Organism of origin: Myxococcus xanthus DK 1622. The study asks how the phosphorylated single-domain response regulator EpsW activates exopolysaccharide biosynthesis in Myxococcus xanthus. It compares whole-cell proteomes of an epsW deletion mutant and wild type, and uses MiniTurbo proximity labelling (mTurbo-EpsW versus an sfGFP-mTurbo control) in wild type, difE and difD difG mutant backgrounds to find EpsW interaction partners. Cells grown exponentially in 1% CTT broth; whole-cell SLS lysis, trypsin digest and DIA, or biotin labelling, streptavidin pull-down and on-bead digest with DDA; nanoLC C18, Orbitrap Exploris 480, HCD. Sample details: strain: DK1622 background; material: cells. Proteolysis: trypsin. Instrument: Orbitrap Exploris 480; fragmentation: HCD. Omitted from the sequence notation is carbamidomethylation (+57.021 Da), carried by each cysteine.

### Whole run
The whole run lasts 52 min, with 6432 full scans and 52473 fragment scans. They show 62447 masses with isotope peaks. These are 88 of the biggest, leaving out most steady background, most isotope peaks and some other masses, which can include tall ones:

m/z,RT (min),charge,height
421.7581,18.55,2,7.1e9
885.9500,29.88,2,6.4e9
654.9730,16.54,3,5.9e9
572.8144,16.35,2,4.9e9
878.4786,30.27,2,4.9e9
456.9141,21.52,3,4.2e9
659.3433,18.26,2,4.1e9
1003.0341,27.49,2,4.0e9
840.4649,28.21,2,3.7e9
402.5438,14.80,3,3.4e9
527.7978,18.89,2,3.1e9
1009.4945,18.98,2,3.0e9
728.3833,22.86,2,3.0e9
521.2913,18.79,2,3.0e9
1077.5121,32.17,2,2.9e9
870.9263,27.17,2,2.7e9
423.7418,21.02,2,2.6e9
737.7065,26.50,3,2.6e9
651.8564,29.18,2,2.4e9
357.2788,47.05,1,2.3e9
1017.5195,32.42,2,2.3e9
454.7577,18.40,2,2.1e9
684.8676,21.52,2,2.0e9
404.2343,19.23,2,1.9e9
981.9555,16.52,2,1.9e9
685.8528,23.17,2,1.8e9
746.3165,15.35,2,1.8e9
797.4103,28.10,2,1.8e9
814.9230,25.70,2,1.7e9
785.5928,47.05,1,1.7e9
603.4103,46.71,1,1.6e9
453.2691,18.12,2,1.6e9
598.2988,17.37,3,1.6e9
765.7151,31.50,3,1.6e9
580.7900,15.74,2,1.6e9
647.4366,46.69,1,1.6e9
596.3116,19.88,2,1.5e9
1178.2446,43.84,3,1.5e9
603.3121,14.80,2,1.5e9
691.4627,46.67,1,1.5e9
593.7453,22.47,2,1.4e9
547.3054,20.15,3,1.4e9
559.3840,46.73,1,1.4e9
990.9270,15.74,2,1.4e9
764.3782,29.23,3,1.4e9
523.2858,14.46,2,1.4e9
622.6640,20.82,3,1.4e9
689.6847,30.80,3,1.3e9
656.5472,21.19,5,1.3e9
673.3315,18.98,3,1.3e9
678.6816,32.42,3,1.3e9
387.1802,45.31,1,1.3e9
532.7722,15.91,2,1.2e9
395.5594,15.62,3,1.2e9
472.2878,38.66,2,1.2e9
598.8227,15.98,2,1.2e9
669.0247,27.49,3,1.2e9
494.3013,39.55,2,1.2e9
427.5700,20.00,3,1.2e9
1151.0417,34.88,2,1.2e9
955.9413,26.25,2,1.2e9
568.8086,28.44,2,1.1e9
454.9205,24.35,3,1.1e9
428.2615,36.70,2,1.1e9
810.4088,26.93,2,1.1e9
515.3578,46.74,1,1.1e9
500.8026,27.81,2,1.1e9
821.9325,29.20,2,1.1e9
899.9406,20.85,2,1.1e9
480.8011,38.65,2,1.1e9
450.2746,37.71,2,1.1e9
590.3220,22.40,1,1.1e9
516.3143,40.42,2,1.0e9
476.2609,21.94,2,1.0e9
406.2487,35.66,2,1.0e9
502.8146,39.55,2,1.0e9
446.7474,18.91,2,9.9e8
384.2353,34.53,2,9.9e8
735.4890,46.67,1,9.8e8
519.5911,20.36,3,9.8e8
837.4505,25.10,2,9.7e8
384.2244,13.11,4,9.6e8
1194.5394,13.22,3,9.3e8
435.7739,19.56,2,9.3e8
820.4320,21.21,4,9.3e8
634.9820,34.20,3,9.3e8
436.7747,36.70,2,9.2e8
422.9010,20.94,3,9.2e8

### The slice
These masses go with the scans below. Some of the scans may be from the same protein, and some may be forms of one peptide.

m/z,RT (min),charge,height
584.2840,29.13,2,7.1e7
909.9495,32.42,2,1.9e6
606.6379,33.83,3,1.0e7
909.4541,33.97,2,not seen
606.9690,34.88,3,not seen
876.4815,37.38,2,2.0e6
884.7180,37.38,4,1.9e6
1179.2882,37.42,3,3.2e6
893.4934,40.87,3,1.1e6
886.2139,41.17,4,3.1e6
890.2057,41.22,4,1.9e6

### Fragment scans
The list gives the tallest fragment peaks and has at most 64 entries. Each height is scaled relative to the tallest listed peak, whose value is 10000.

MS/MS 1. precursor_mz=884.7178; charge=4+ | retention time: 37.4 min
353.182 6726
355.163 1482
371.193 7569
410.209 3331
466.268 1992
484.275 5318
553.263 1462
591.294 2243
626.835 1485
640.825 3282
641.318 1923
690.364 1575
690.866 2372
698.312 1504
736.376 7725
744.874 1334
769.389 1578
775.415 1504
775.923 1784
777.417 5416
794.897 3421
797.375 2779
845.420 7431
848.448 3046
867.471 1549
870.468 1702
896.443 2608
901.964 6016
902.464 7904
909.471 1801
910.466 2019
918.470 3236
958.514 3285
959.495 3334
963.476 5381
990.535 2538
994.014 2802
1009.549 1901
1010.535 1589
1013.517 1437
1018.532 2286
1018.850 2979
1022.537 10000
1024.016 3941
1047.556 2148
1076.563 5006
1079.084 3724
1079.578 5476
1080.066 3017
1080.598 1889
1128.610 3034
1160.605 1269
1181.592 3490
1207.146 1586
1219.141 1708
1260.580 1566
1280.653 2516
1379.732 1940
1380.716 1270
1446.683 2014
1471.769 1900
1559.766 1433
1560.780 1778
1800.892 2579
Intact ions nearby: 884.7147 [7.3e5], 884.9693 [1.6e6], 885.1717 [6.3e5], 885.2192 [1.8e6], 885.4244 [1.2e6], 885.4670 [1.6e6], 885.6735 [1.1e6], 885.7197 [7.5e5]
Match: ELQLPEQASQGVVLGALLTTRPQVM[+15.9949]ECLVDPK
Conf.: fairly high
From: Lipoprotein (MXAN_4900, Q1D2R6)
Marked peaks:
353.182 6726 "b3-H2O"
355.163 1482 "int. PEQ"
371.193 7569 "b3"
410.209 3331 "?"
466.268 1992 "b4-H2O"
484.275 5318 "b4"
553.263 1462 "?"
591.294 2243 "?"
626.835 1485 "?"
640.825 3282 "?"
641.318 1923 "?"
690.364 1575 "?"
690.866 2372 "?"
698.312 1504 "?"
736.376 7725 "?"
744.874 1334 "?"
769.389 1578 "?"
775.415 1504 "?"
775.923 1784 "?"
777.417 5416 "?"
794.897 3421 "y13^2+"
797.375 2779 "?"
845.420 7431 "y14^2+"
848.448 3046 "?"
867.471 1549 "?"
870.468 1702 "?"
896.443 2608 "?"
901.964 6016 "y15^2+"
902.464 7904 "y15^2+ isotope"
909.471 1801 "b8"
910.466 2019 "?"
918.470 3236 "?"
958.514 3285 "y16^2+"
959.495 3334 "?"
963.476 5381 "?"
990.535 2538 "y18-CH4SO^2+"
994.014 2802 "y17^2+"
1009.549 1901 "?"
1010.535 1589 "?"
1013.517 1437 "?"
1018.532 2286 "?"
1018.850 2979 "?"
1022.537 10000 "y18^2+"
1024.016 3941 "?"
1047.556 2148 "?"
1076.563 5006 "?"
1079.084 3724 "y19^2+"
1079.578 5476 "y19^2+ isotope"
1080.066 3017 "?"
1080.598 1889 "?"
1128.610 3034 "y20^2+"
1160.605 1269 "?"
1181.592 3490 "b11"
1207.146 1586 "?"
1219.141 1708 "?"
1260.580 1566 "?"
1280.653 2516 "b12"
1379.732 1940 "b13"
1380.716 1270 "?"
1446.683 2014 "?"
1471.769 1900 "?"
1559.766 1433 "?"
1560.780 1778 "?"
1800.892 2579 "?"

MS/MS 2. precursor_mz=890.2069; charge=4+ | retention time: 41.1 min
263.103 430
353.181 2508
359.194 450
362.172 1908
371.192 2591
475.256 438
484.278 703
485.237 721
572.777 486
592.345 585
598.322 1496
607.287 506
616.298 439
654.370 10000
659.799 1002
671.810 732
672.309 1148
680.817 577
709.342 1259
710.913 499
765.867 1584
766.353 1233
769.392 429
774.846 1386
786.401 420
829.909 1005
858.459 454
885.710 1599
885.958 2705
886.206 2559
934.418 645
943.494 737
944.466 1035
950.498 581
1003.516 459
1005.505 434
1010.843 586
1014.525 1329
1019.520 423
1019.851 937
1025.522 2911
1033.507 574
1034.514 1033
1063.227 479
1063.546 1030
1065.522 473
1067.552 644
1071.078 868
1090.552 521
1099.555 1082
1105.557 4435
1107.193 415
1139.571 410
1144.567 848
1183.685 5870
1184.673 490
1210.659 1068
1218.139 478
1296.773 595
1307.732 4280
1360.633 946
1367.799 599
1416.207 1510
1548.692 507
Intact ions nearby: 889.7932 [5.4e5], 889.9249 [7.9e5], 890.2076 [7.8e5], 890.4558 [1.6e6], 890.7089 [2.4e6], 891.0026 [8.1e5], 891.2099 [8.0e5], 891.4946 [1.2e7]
Match: ELQLPEQASQGVVLGALLTTRPQVMECLVDPK and a calcium ion in place of two protons (+37.947 Da), position not fixed by the fragments
Conf.: low
From: Lipoprotein (MXAN_4900, Q1D2R6), if the peptide is right
Marked peaks:
263.103 430 "?"
353.181 2508 "b3-H2O"
359.194 450 "y3"
362.172 1908 "?"
371.192 2591 "b3"
475.256 438 "?"
484.278 703 "b4"
485.237 721 "?"
572.777 486 "?"
592.345 585 "?"
598.322 1496 "?"
607.287 506 "?"
616.298 439 "?"
654.370 10000 "?"
659.799 1002 "?"
671.810 732 "?"
672.309 1148 "?"
680.817 577 "?"
709.342 1259 "?"
710.913 499 "?"
765.867 1584 "?"
766.353 1233 "?"
769.392 429 "?"
774.846 1386 "?"
786.401 420 "?"
829.909 1005 "?"
858.459 454 "?"
885.710 1599 "precursor-H2O^4+"
885.958 2705 "precursor-NH3^4+"
886.206 2559 "precursor-NH3^4+ isotope"
934.418 645 "?"
943.494 737 "?"
944.466 1035 "?"
950.498 581 "y16^2+"
1003.516 459 "?"
1005.505 434 "?"
1010.843 586 "?"
1014.525 1329 "y18^2+"
1019.520 423 "?"
1019.851 937 "?"
1025.522 2911 "y28^3+"
1033.507 574 "?"
1034.514 1033 "?"
1063.227 479 "y29^3+"
1063.546 1030 "?"
1065.522 473 "?"
1067.552 644 "?"
1071.078 868 "y19^2+"
1090.552 521 "?"
1099.555 1082 "?"
1105.557 4435 "?"
1107.193 415 "?"
1139.571 410 "?"
1144.567 848 "?"
1183.685 5870 "?"
1184.673 490 "?"
1210.659 1068 "?"
1218.139 478 "?"
1296.773 595 "?"
1307.732 4280 "?"
1360.633 946 "?"
1367.799 599 "?"
1416.207 1510 "?"
1548.692 507 "?"

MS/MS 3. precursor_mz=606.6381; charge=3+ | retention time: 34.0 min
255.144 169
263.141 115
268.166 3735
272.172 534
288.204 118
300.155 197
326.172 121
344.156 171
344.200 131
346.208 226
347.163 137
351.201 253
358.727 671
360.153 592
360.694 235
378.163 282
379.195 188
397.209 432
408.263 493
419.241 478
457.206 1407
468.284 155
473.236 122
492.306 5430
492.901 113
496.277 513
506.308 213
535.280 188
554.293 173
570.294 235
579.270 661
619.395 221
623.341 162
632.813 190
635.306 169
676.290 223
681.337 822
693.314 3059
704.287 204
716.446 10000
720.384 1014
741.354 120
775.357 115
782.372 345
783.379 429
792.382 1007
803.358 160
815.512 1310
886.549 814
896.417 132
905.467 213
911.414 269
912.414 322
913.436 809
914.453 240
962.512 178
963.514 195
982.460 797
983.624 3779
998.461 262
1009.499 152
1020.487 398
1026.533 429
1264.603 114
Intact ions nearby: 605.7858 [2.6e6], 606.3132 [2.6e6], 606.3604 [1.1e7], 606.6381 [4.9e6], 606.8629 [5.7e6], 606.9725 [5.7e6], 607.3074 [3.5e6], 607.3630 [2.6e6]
Match: ITNQPPFDLVNCFPR
Conf.: high
From: Lipoprotein (MXAN_4900, Q1D2R6)
Marked peaks:
255.144 169 "y2-NH3"
263.141 115 "?"
268.166 3735 "?"
272.172 534 "y2"
288.204 118 "?"
300.155 197 "?"
326.172 121 "?"
344.156 171 "int. TNQ"
344.200 131 "?"
346.208 226 "?"
347.163 137 "y5^2+"
351.201 253 "?"
358.727 671 "?"
360.153 592 "int. PFD"
360.694 235 "?"
378.163 282 "?"
379.195 188 "?"
397.209 432 "?"
408.263 493 "?"
419.241 478 "y3"
457.206 1407 "int. PPFD"
468.284 155 "?"
473.236 122 "int. PFDL"
492.306 5430 "?"
492.901 113 "?"
496.277 513 "?"
506.308 213 "?"
535.280 188 "?"
554.293 173 "b5"
570.294 235 "int. PPFDL"
579.270 661 "y4"
619.395 221 "?"
623.341 162 "?"
632.813 190 "y10^2+"
635.306 169 "?"
676.290 223 "y5-NH3"
681.337 822 "y11^2+"
693.314 3059 "y5"
704.287 204 "?"
716.446 10000 "?"
720.384 1014 "?"
741.354 120 "?"
775.357 115 "y6-NH3"
782.372 345 "?"
783.379 429 "?"
792.382 1007 "y6"
803.358 160 "?"
815.512 1310 "?"
886.549 814 "?"
896.417 132 "b8-NH3"
905.467 213 "y7"
911.414 269 "?"
912.414 322 "?"
913.436 809 "b8"
914.453 240 "?"
962.512 178 "?"
963.514 195 "?"
982.460 797 "?"
983.624 3779 "?"
998.461 262 "?"
1009.499 152 "b9-NH3"
1020.487 398 "y8"
1026.533 429 "b9"
1264.603 114 "y10"
Likely co-fragmented peptide: VEPAVPLFAIR, 2+, precursor 606.36. Ions: y2 = 288.204; b3 = 326.172; b4 = 397.209; b5 = 496.277; y4 = 506.308; y5 = 619.395; y6 = 716.446; y7 = 815.512; y8 = 886.549

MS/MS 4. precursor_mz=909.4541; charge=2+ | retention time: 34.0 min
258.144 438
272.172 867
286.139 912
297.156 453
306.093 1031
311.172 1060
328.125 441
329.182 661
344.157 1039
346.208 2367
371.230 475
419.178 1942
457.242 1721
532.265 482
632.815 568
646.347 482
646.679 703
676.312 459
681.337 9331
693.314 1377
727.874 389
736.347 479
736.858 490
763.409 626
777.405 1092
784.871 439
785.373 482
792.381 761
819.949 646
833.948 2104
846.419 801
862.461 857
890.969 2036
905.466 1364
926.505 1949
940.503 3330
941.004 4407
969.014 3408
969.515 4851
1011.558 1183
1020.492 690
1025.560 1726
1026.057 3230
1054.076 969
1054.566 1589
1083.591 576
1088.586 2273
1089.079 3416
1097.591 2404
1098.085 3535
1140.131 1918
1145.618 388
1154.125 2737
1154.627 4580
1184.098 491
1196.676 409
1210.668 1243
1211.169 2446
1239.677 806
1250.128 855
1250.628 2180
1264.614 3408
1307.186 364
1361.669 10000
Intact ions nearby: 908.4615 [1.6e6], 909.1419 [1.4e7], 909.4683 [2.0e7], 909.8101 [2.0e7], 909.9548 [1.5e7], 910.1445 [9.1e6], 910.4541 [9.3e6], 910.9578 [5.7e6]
Same neutral mass as scan 3, in a different charge state and at about the same time. The peaks in common include that scan's y2, y5, y6, y7, y8, y10, y10^2+ and y11^2+.
Match: ITNQPPFDLVNCFPR
Conf.: high
From: Lipoprotein (MXAN_4900, Q1D2R6)
Marked peaks:
258.144 438 "?"
272.172 867 "y2"
286.139 912 "?"
297.156 453 "?"
306.093 1031 "?"
311.172 1060 "b3-H2O"
328.125 441 "?"
329.182 661 "b3"
344.157 1039 "int. TNQ"
346.208 2367 "?"
371.230 475 "?"
419.178 1942 "?"
457.242 1721 "b4"
532.265 482 "?"
632.815 568 "y10^2+"
646.347 482 "?"
646.679 703 "?"
676.312 459 "?"
681.337 9331 "y11^2+"
693.314 1377 "y5"
727.874 389 "?"
736.347 479 "?"
736.858 490 "y12-NH3^2+"
763.409 626 "?"
777.405 1092 "?"
784.871 439 "?"
785.373 482 "?"
792.381 761 "y6"
819.949 646 "?"
833.948 2104 "?"
846.419 801 "?"
862.461 857 "?"
890.969 2036 "?"
905.466 1364 "y7"
926.505 1949 "?"
940.503 3330 "?"
941.004 4407 "?"
969.014 3408 "?"
969.515 4851 "?"
1011.558 1183 "?"
1020.492 690 "y8"
1025.560 1726 "?"
1026.057 3230 "?"
1054.076 969 "?"
1054.566 1589 "?"
1083.591 576 "?"
1088.586 2273 "?"
1089.079 3416 "?"
1097.591 2404 "?"
1098.085 3535 "?"
1140.131 1918 "?"
1145.618 388 "?"
1154.125 2737 "?"
1154.627 4580 "?"
1184.098 491 "?"
1196.676 409 "?"
1210.668 1243 "?"
1211.169 2446 "?"
1239.677 806 "?"
1250.128 855 "?"
1250.628 2180 "?"
1264.614 3408 "y10"
1307.186 364 "?"
1361.669 10000 "y11"
Likely co-fragmented peptide: ILSASRPGGARDEGSVLGGVGLGSLLGDD, 3+, precursor 909.14. Ions: y3 = 306.093; y4 = 419.178; y5 = 532.265; y7 = 676.312; y9 = 846.419

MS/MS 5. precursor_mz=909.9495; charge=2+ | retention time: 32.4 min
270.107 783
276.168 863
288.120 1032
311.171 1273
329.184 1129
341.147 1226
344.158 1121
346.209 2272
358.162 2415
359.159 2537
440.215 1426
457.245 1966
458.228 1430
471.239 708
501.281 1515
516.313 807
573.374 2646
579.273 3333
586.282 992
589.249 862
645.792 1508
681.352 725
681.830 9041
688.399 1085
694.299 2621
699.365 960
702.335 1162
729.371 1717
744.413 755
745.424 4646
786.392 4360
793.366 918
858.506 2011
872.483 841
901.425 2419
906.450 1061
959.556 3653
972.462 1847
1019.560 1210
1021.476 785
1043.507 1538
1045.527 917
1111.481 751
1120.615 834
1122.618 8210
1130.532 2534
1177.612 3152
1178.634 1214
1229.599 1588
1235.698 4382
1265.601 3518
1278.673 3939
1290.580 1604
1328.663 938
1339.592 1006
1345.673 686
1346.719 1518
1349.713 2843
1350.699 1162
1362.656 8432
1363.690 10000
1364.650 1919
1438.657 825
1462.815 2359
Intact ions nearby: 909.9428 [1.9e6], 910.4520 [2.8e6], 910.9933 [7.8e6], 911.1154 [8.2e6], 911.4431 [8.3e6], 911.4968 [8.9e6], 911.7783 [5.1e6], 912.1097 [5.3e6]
Against scan 4, the neutral mass is about 0.99 Da heavier. Recurring here: that scan's b3 and b4. Shifted by that mass: scan 4's y5 to 694.299, y6 to 793.366, y7 to 906.450, y8 to 1021.476, y10 to 1265.601.
Match: ITNQPPFDLVN[+0.9840]CFPR
Conf.: high
From: Lipoprotein (MXAN_4900, Q1D2R6)
Marked peaks:
270.107 783 "?"
276.168 863 "?"
288.120 1032 "?"
311.171 1273 "b3-H2O"
329.184 1129 "b3"
341.147 1226 "?"
344.158 1121 "int. TNQ"
346.209 2272 "?"
358.162 2415 "?"
359.159 2537 "?"
440.215 1426 "b4-NH3"
457.245 1966 "b4"
458.228 1430 "?"
471.239 708 "?"
501.281 1515 "?"
516.313 807 "?"
573.374 2646 "?"
579.273 3333 "y4"
586.282 992 "?"
589.249 862 "?"
645.792 1508 "?"
681.352 725 "?"
681.830 9041 "y11^2+"
688.399 1085 "?"
694.299 2621 "y5"
699.365 960 "?"
702.335 1162 "?"
729.371 1717 "?"
744.413 755 "?"
745.424 4646 "?"
786.392 4360 "?"
793.366 918 "y6"
858.506 2011 "?"
872.483 841 "?"
901.425 2419 "precursor-NH3^2+"
906.450 1061 "y7"
959.556 3653 "?"
972.462 1847 "?"
1019.560 1210 "?"
1021.476 785 "y8"
1043.507 1538 "?"
1045.527 917 "?"
1111.481 751 "?"
1120.615 834 "?"
1122.618 8210 "?"
1130.532 2534 "?"
1177.612 3152 "?"
1178.634 1214 "?"
1229.599 1588 "?"
1235.698 4382 "?"
1265.601 3518 "y10"
1278.673 3939 "?"
1290.580 1604 "?"
1328.663 938 "?"
1339.592 1006 "?"
1345.673 686 "?"
1346.719 1518 "?"
1349.713 2843 "?"
1350.699 1162 "?"
1362.656 8432 "y11"
1363.690 10000 "?"
1364.650 1919 "?"
1438.657 825 "?"
1462.815 2359 "?"

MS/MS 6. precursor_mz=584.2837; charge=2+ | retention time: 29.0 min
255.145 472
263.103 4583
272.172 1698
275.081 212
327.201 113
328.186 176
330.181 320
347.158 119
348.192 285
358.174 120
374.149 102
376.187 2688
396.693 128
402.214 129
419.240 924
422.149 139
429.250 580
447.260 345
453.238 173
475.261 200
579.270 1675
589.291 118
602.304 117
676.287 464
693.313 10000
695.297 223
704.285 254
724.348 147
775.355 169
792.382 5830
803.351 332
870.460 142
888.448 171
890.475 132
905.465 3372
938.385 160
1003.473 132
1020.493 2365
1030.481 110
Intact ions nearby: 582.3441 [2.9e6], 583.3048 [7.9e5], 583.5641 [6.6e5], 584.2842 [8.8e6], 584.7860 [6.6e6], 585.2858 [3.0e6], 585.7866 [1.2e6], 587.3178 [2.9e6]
Against scan 3, the neutral mass is about 650.34 Da lighter. Recurring here: that scan's y2, y3, y4, y5, y5^2+, y6, y7 and y8. Shifted by that mass: that scan's b8 to 263.103 (b2 here), b9 to 376.187 (b3 here).
Match: FDLVNCFPR
Conf.: high
From: Lipoprotein (MXAN_4900, Q1D2R6)
Marked peaks:
255.145 472 "y2-NH3"
263.103 4583 "b2"
272.172 1698 "y2"
275.081 212 "int. NC"
327.201 113 "int. LVN"
328.186 176 "int. DLV"
330.181 320 "?"
347.158 119 "y5^2+"
348.192 285 "a3"
358.174 120 "b3-H2O"
374.149 102 "int. VNC"
376.187 2688 "b3"
396.693 128 "y6^2+"
402.214 129 "y3-NH3"
419.240 924 "y3"
422.149 139 "int. NCF"
429.250 580 "?"
447.260 345 "?"
453.238 173 "y7^2+"
475.261 200 "?"
579.270 1675 "y4"
589.291 118 "?"
602.304 117 "?"
676.287 464 "y5-NH3"
693.313 10000 "y5"
695.297 223 "?"
704.285 254 "?"
724.348 147 "?"
775.355 169 "y6-NH3"
792.382 5830 "y6"
803.351 332 "?"
870.460 142 "?"
888.448 171 "?"
890.475 132 "?"
905.465 3372 "y7"
938.385 160 "?"
1003.473 132 "y8-NH3"
1020.493 2365 "y8"
1030.481 110 "?"

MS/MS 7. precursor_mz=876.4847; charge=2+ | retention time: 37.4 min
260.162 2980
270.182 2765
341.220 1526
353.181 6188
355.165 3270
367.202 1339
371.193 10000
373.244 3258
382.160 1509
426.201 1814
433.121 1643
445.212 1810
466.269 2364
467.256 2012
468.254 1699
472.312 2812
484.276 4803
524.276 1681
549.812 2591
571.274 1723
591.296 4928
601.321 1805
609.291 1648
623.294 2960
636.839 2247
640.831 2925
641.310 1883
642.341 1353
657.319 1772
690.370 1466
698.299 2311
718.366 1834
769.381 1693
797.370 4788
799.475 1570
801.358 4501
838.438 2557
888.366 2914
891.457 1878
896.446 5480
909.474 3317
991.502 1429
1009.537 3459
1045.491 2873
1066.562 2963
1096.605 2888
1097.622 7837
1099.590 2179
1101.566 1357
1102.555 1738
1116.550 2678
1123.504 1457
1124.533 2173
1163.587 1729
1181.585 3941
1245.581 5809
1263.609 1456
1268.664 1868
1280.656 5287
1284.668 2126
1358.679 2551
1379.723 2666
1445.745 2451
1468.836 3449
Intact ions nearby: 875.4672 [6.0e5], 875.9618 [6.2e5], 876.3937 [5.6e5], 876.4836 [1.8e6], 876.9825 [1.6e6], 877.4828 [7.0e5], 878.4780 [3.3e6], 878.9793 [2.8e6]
Against scan 1, this peptide measures about 1783.89 Da lighter. The two peak together, so the shorter may have broken off the longer in the ion source. Recurring here: that scan's b3, b4, b8, b11, b12 and b13.
Match: ELQLPEQASQGVVLGAL
Conf.: high
From: Lipoprotein (MXAN_4900, Q1D2R6)
Marked peaks:
260.162 2980 "y3"
270.182 2765 "int. VLG"
341.220 1526 "int. VLGA"
353.181 6188 "b3-H2O"
355.165 3270 "int. PEQ"
367.202 1339 "?"
371.193 10000 "b3"
373.244 3258 "y4"
382.160 1509 "?"
426.201 1814 "int. PEQA"
433.121 1643 "?"
445.212 1810 "?"
466.269 2364 "b4-H2O"
467.256 2012 "b4-NH3"
468.254 1699 "?"
472.312 2812 "y5"
484.276 4803 "b4"
524.276 1681 "?"
549.812 2591 "?"
571.274 1723 "?"
591.296 4928 "?"
601.321 1805 "?"
609.291 1648 "?"
623.294 2960 "?"
636.839 2247 "?"
640.831 2925 "?"
641.310 1883 "?"
642.341 1353 "?"
657.319 1772 "?"
690.370 1466 "?"
698.299 2311 "?"
718.366 1834 "?"
769.381 1693 "?"
797.370 4788 "?"
799.475 1570 "?"
801.358 4501 "?"
838.438 2557 "b7"
888.366 2914 "?"
891.457 1878 "b8-H2O"
896.446 5480 "?"
909.474 3317 "b8"
991.502 1429 "?"
1009.537 3459 "?"
1045.491 2873 "?"
1066.562 2963 "?"
1096.605 2888 "?"
1097.622 7837 "?"
1099.590 2179 "?"
1101.566 1357 "?"
1102.555 1738 "?"
1116.550 2678 "?"
1123.504 1457 "?"
1124.533 2173 "?"
1163.587 1729 "b11-H2O"
1181.585 3941 "b11"
1245.581 5809 "?"
1263.609 1456 "b12-NH3"
1268.664 1868 "?"
1280.656 5287 "b12"
1284.668 2126 "?"
1358.679 2551 "?"
1379.723 2666 "b13"
1445.745 2451 "?"
1468.836 3449 "?"

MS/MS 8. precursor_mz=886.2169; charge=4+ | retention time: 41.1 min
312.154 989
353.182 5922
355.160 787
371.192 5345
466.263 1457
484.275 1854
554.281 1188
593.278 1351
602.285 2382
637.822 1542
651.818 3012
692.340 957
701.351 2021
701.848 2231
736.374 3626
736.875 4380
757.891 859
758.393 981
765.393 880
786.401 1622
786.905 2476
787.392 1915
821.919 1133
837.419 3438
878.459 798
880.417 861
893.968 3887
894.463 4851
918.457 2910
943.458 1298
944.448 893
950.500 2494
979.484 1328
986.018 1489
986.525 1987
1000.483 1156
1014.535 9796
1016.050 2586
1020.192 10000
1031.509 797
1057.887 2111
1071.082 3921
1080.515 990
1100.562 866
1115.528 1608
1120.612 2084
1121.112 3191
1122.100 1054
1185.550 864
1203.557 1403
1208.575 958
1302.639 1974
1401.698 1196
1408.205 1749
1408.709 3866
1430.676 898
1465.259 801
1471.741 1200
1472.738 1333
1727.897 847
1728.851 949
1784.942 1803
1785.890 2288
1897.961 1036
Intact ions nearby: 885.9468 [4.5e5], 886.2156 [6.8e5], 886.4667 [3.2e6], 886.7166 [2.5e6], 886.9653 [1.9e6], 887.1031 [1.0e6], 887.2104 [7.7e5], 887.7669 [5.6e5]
Match: ELQLPEQASQGVVLGALLTTRPQVMECLVDPK with a sodium ion in place of a proton (+21.982 Da) (unlocalised)
Conf.: low
From: Lipoprotein (MXAN_4900, Q1D2R6), if the peptide is right
Marked peaks:
312.154 989 "int. VDP"
353.182 5922 "b3-H2O"
355.160 787 "?"
371.192 5345 "b3"
466.263 1457 "b4-H2O"
484.275 1854 "b4"
554.281 1188 "?"
593.278 1351 "?"
602.285 2382 "?"
637.822 1542 "?"
651.818 3012 "?"
692.340 957 "?"
701.351 2021 "?"
701.848 2231 "?"
736.374 3626 "y12^2+"
736.875 4380 "y12^2+ isotope"
757.891 859 "?"
758.393 981 "?"
765.393 880 "?"
786.401 1622 "?"
786.905 2476 "y13^2+"
787.392 1915 "?"
821.919 1133 "?"
837.419 3438 "y14^2+"
878.459 798 "?"
880.417 861 "?"
893.968 3887 "y15^2+"
894.463 4851 "y15^2+ isotope"
918.457 2910 "?"
943.458 1298 "?"
944.448 893 "?"
950.500 2494 "y16^2+"
979.484 1328 "?"
986.018 1489 "y17^2+"
986.525 1987 "y17^2+ isotope"
1000.483 1156 "b9-H2O"
1014.535 9796 "y18^2+"
1016.050 2586 "?"
1020.192 10000 "y28^3+"
1031.509 797 "?"
1057.887 2111 "y29^3+"
1071.082 3921 "y19^2+"
1080.515 990 "?"
1100.562 866 "y30^3+"
1115.528 1608 "?"
1120.612 2084 "y20^2+"
1121.112 3191 "y20^2+ isotope"
1122.100 1054 "?"
1185.550 864 "b11-H2O"
1203.557 1403 "b11"
1208.575 958 "?"
1302.639 1974 "b12"
1401.698 1196 "b13"
1408.205 1749 "?"
1408.709 3866 "?"
1430.676 898 "?"
1465.259 801 "?"
1471.741 1200 "y12"
1472.738 1333 "y27-NH3^2+"
1727.897 847 "?"
1728.851 949 "?"
1784.942 1803 "?"
1785.890 2288 "?"
1897.961 1036 "?"

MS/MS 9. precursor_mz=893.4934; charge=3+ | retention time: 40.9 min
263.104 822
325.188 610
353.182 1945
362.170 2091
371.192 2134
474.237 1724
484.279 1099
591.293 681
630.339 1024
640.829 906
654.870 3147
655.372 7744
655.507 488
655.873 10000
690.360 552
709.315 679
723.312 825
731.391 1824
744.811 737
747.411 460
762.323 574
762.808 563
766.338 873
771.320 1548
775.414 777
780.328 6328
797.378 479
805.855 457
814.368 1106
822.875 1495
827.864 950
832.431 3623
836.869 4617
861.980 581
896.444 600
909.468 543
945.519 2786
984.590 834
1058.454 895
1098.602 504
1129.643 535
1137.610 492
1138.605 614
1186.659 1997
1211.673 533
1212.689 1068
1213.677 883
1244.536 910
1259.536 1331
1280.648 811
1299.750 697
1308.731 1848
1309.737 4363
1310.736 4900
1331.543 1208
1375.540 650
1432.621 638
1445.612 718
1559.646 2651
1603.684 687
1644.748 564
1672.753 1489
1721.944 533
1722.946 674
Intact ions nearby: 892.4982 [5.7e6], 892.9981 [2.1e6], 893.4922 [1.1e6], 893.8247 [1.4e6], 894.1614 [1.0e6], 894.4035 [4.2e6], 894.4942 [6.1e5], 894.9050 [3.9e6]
Compared with scan 7, this peptide measures about 926.50 Da heavier. Recurring here: that scan's b3, b4, b8 and b12. Shifted by that mass: scan 7's y3 to 1186.659 (y11 here), y4 to 1299.750 (y12 here).
Match: ELQLPEQASQGVVLGALLTTRPQVM
Conf.: high
From: Lipoprotein (MXAN_4900, Q1D2R6)
Marked peaks:
263.104 822 "?"
325.188 610 "int. PQV"
353.182 1945 "b3-H2O"
362.170 2091 "?"
371.192 2134 "b3"
474.237 1724 "y4"
484.279 1099 "b4"
591.293 681 "?"
630.339 1024 "y5"
640.829 906 "?"
654.870 3147 "?"
655.372 7744 "?"
655.507 488 "?"
655.873 10000 "?"
690.360 552 "?"
709.315 679 "?"
723.312 825 "?"
731.391 1824 "y6"
744.811 737 "?"
747.411 460 "?"
762.323 574 "?"
762.808 563 "?"
766.338 873 "?"
771.320 1548 "?"
775.414 777 "?"
780.328 6328 "?"
797.378 479 "?"
805.855 457 "?"
814.368 1106 "?"
822.875 1495 "?"
827.864 950 "?"
832.431 3623 "y7"
836.869 4617 "?"
861.980 581 "?"
896.444 600 "?"
909.468 543 "b8"
945.519 2786 "y8"
984.590 834 "?"
1058.454 895 "?"
1098.602 504 "?"
1129.643 535 "y10"
1137.610 492 "?"
1138.605 614 "?"
1186.659 1997 "y11"
1211.673 533 "?"
1212.689 1068 "?"
1213.677 883 "?"
1244.536 910 "?"
1259.536 1331 "?"
1280.648 811 "b12"
1299.750 697 "y12"
1308.731 1848 "?"
1309.737 4363 "?"
1310.736 4900 "?"
1331.543 1208 "?"
1375.540 650 "?"
1432.621 638 "?"
1445.612 718 "?"
1559.646 2651 "?"
1603.684 687 "?"
1644.748 564 "?"
1672.753 1489 "?"
1721.944 533 "?"
1722.946 674 "?"

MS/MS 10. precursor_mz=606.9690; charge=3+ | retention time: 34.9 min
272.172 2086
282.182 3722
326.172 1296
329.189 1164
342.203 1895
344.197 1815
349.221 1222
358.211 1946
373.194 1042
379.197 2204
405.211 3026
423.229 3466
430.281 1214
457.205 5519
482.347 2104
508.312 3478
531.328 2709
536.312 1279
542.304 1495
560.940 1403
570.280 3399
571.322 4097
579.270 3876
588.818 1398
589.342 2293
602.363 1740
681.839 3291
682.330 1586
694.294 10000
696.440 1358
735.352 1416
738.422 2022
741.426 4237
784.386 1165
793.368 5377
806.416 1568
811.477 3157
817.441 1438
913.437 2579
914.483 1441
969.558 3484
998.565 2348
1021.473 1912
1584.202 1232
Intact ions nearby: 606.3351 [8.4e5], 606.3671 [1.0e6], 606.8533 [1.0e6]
The same neutral mass as scan 5, in a different charge state, but 2 min later. The peaks in common include scan 5's y4, y5, y6, y8 and y11^2+.
Match: ITNQPPFDLVN[+0.9840]CFPR
Conf.: high
From: Lipoprotein (MXAN_4900, Q1D2R6)
Marked peaks:
272.172 2086 "y2"
282.182 3722 "?"
326.172 1296 "?"
329.189 1164 "?"
342.203 1895 "?"
344.197 1815 "?"
349.221 1222 "?"
358.211 1946 "?"
373.194 1042 "?"
379.197 2204 "?"
405.211 3026 "?"
423.229 3466 "?"
430.281 1214 "?"
457.205 5519 "int. PPFD"
482.347 2104 "?"
508.312 3478 "?"
531.328 2709 "?"
536.312 1279 "?"
542.304 1495 "?"
560.940 1403 "?"
570.280 3399 "?"
571.322 4097 "?"
579.270 3876 "y4"
588.818 1398 "?"
589.342 2293 "?"
602.363 1740 "?"
681.839 3291 "y11^2+"
682.330 1586 "?"
694.294 10000 "y5"
696.440 1358 "?"
735.352 1416 "?"
738.422 2022 "?"
741.426 4237 "?"
784.386 1165 "?"
793.368 5377 "y6"
806.416 1568 "?"
811.477 3157 "?"
817.441 1438 "?"
913.437 2579 "b8"
914.483 1441 "?"
969.558 3484 "?"
998.565 2348 "?"
1021.473 1912 "y8"
1584.202 1232 "?"

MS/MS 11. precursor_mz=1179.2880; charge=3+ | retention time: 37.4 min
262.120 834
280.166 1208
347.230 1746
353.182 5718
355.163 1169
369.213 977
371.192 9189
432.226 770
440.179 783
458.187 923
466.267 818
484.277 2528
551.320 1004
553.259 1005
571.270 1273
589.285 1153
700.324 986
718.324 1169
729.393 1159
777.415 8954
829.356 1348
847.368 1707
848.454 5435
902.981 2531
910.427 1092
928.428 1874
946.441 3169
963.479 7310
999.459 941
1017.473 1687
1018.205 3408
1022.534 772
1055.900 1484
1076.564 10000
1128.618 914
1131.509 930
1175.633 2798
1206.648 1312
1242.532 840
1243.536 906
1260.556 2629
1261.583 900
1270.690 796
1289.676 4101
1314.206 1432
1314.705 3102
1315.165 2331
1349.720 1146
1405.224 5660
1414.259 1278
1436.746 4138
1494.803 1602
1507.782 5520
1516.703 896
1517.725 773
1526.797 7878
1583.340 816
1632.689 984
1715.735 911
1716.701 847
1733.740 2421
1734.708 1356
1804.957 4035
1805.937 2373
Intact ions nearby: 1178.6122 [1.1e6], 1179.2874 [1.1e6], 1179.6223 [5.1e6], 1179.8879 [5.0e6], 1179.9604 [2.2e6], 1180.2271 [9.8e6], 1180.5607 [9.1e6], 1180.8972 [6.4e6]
Same neutral mass as scan 1, in a different charge state and at about the same time. The peaks in common include scan 1's b3, b4, y18^2+ and y20^2+.
Match: ELQLPEQASQGVVLGALLTTRPQVM[+15.9949]ECLVDPK
Conf.: fairly high
From: Lipoprotein (MXAN_4900, Q1D2R6)
Marked peaks:
262.120 834 "?"
280.166 1208 "?"
347.230 1746 "?"
353.182 5718 "b3-H2O"
355.163 1169 "int. PEQ"
369.213 977 "?"
371.192 9189 "b3"
432.226 770 "?"
440.179 783 "?"
458.187 923 "?"
466.267 818 "b4-H2O"
484.277 2528 "b4"
551.320 1004 "?"
553.259 1005 "?"
571.270 1273 "?"
589.285 1153 "?"
700.324 986 "?"
718.324 1169 "?"
729.393 1159 "?"
777.415 8954 "?"
829.356 1348 "?"
847.368 1707 "?"
848.454 5435 "?"
902.981 2531 "?"
910.427 1092 "?"
928.428 1874 "?"
946.441 3169 "?"
963.479 7310 "?"
999.459 941 "?"
1017.473 1687 "?"
1018.205 3408 "?"
1022.534 772 "y18^2+"
1055.900 1484 "y29^3+"
1076.564 10000 "?"
1128.618 914 "y20^2+"
1131.509 930 "?"
1175.633 2798 "?"
1206.648 1312 "y22^2+"
1242.532 840 "?"
1243.536 906 "?"
1260.556 2629 "?"
1261.583 900 "?"
1270.690 796 "y23^2+"
1289.676 4101 "?"
1314.206 1432 "y24^2+"
1314.705 3102 "y24^2+ isotope"
1315.165 2331 "?"
1349.720 1146 "y25^2+"
1405.224 5660 "y26-NH3^2+"
1414.259 1278 "?"
1436.746 4138 "?"
1494.803 1602 "y28-CH4SO^2+"
1507.782 5520 "?"
1516.703 896 "?"
1517.725 773 "?"
1526.797 7878 "y28^2+"
1583.340 816 "y29^2+"
1632.689 984 "?"
1715.735 911 "?"
1716.701 847 "?"
1733.740 2421 "?"
1734.708 1356 "?"
1804.957 4035 "?"
1805.937 2373 "?"
Likely co-fragmented peptide: EASSTIEEVANEGGEETPTVAFNVLDAPEGFTVK, 3+, precursor 1179.90. Ions: y3 = 347.230; y5 = 551.320; b6 = 589.285; b7 = 718.324; y7 = 777.415; b8 = 847.368; y8 = 848.454; b9 = 946.441; y9 = 963.479; b10 = 1017.473; y10 = 1076.564; y11 = 1175.633; b12 = 1260.556; y12 = 1289.676; y13 = 1436.746; y14 = 1507.782; b16 = 1632.689; b17 = 1733.740; y17 = 1804.957

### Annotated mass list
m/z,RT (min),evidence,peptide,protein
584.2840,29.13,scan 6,FDLVNCFPR,Lipoprotein (Q1D2R6)
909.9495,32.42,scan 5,ITNQPPFDLVN[+0.9840]CFPR,Lipoprotein (Q1D2R6)
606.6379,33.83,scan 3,ITNQPPFDLVNCFPR,Lipoprotein (Q1D2R6)
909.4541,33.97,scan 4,ITNQPPFDLVNCFPR,Lipoprotein (Q1D2R6)
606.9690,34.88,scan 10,ITNQPPFDLVN[+0.9840]CFPR,Lipoprotein (Q1D2R6)
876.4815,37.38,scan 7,ELQLPEQASQGVVLGAL,Lipoprotein (Q1D2R6)
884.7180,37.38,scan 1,ELQLPEQASQGVVLGALLTTRPQVM[+15.9949]ECLVDPK,Lipoprotein (Q1D2R6)
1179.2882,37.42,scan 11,ELQLPEQASQGVVLGALLTTRPQVM[+15.9949]ECLVDPK,Lipoprotein (Q1D2R6)
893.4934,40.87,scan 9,ELQLPEQASQGVVLGALLTTRPQVM,Lipoprotein (Q1D2R6)
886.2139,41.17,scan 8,ELQLPEQASQGVVLGALLTTRPQVMECLVDPK with a sodium ion in place of a proton (+21.982 Da) (unlocalised) (only a guess),"Lipoprotein (Q1D2R6), if the peptide is right"
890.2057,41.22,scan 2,"ELQLPEQASQGVVLGALLTTRPQVMECLVDPK, carrying a calcium ion in place of two protons (+37.947 Da) at an undetermined site (only a guess)","Lipoprotein (Q1D2R6), if the peptide is right"

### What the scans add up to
- Scans 1, 3, 4, 5, 6, 7, 9, 10 and 11: 5 peptides of Lipoprotein (MXAN_4900, Q1D2R6). These scans cover residues 38-84 of its 397 residues. Scans 2 and 8 may belong here too.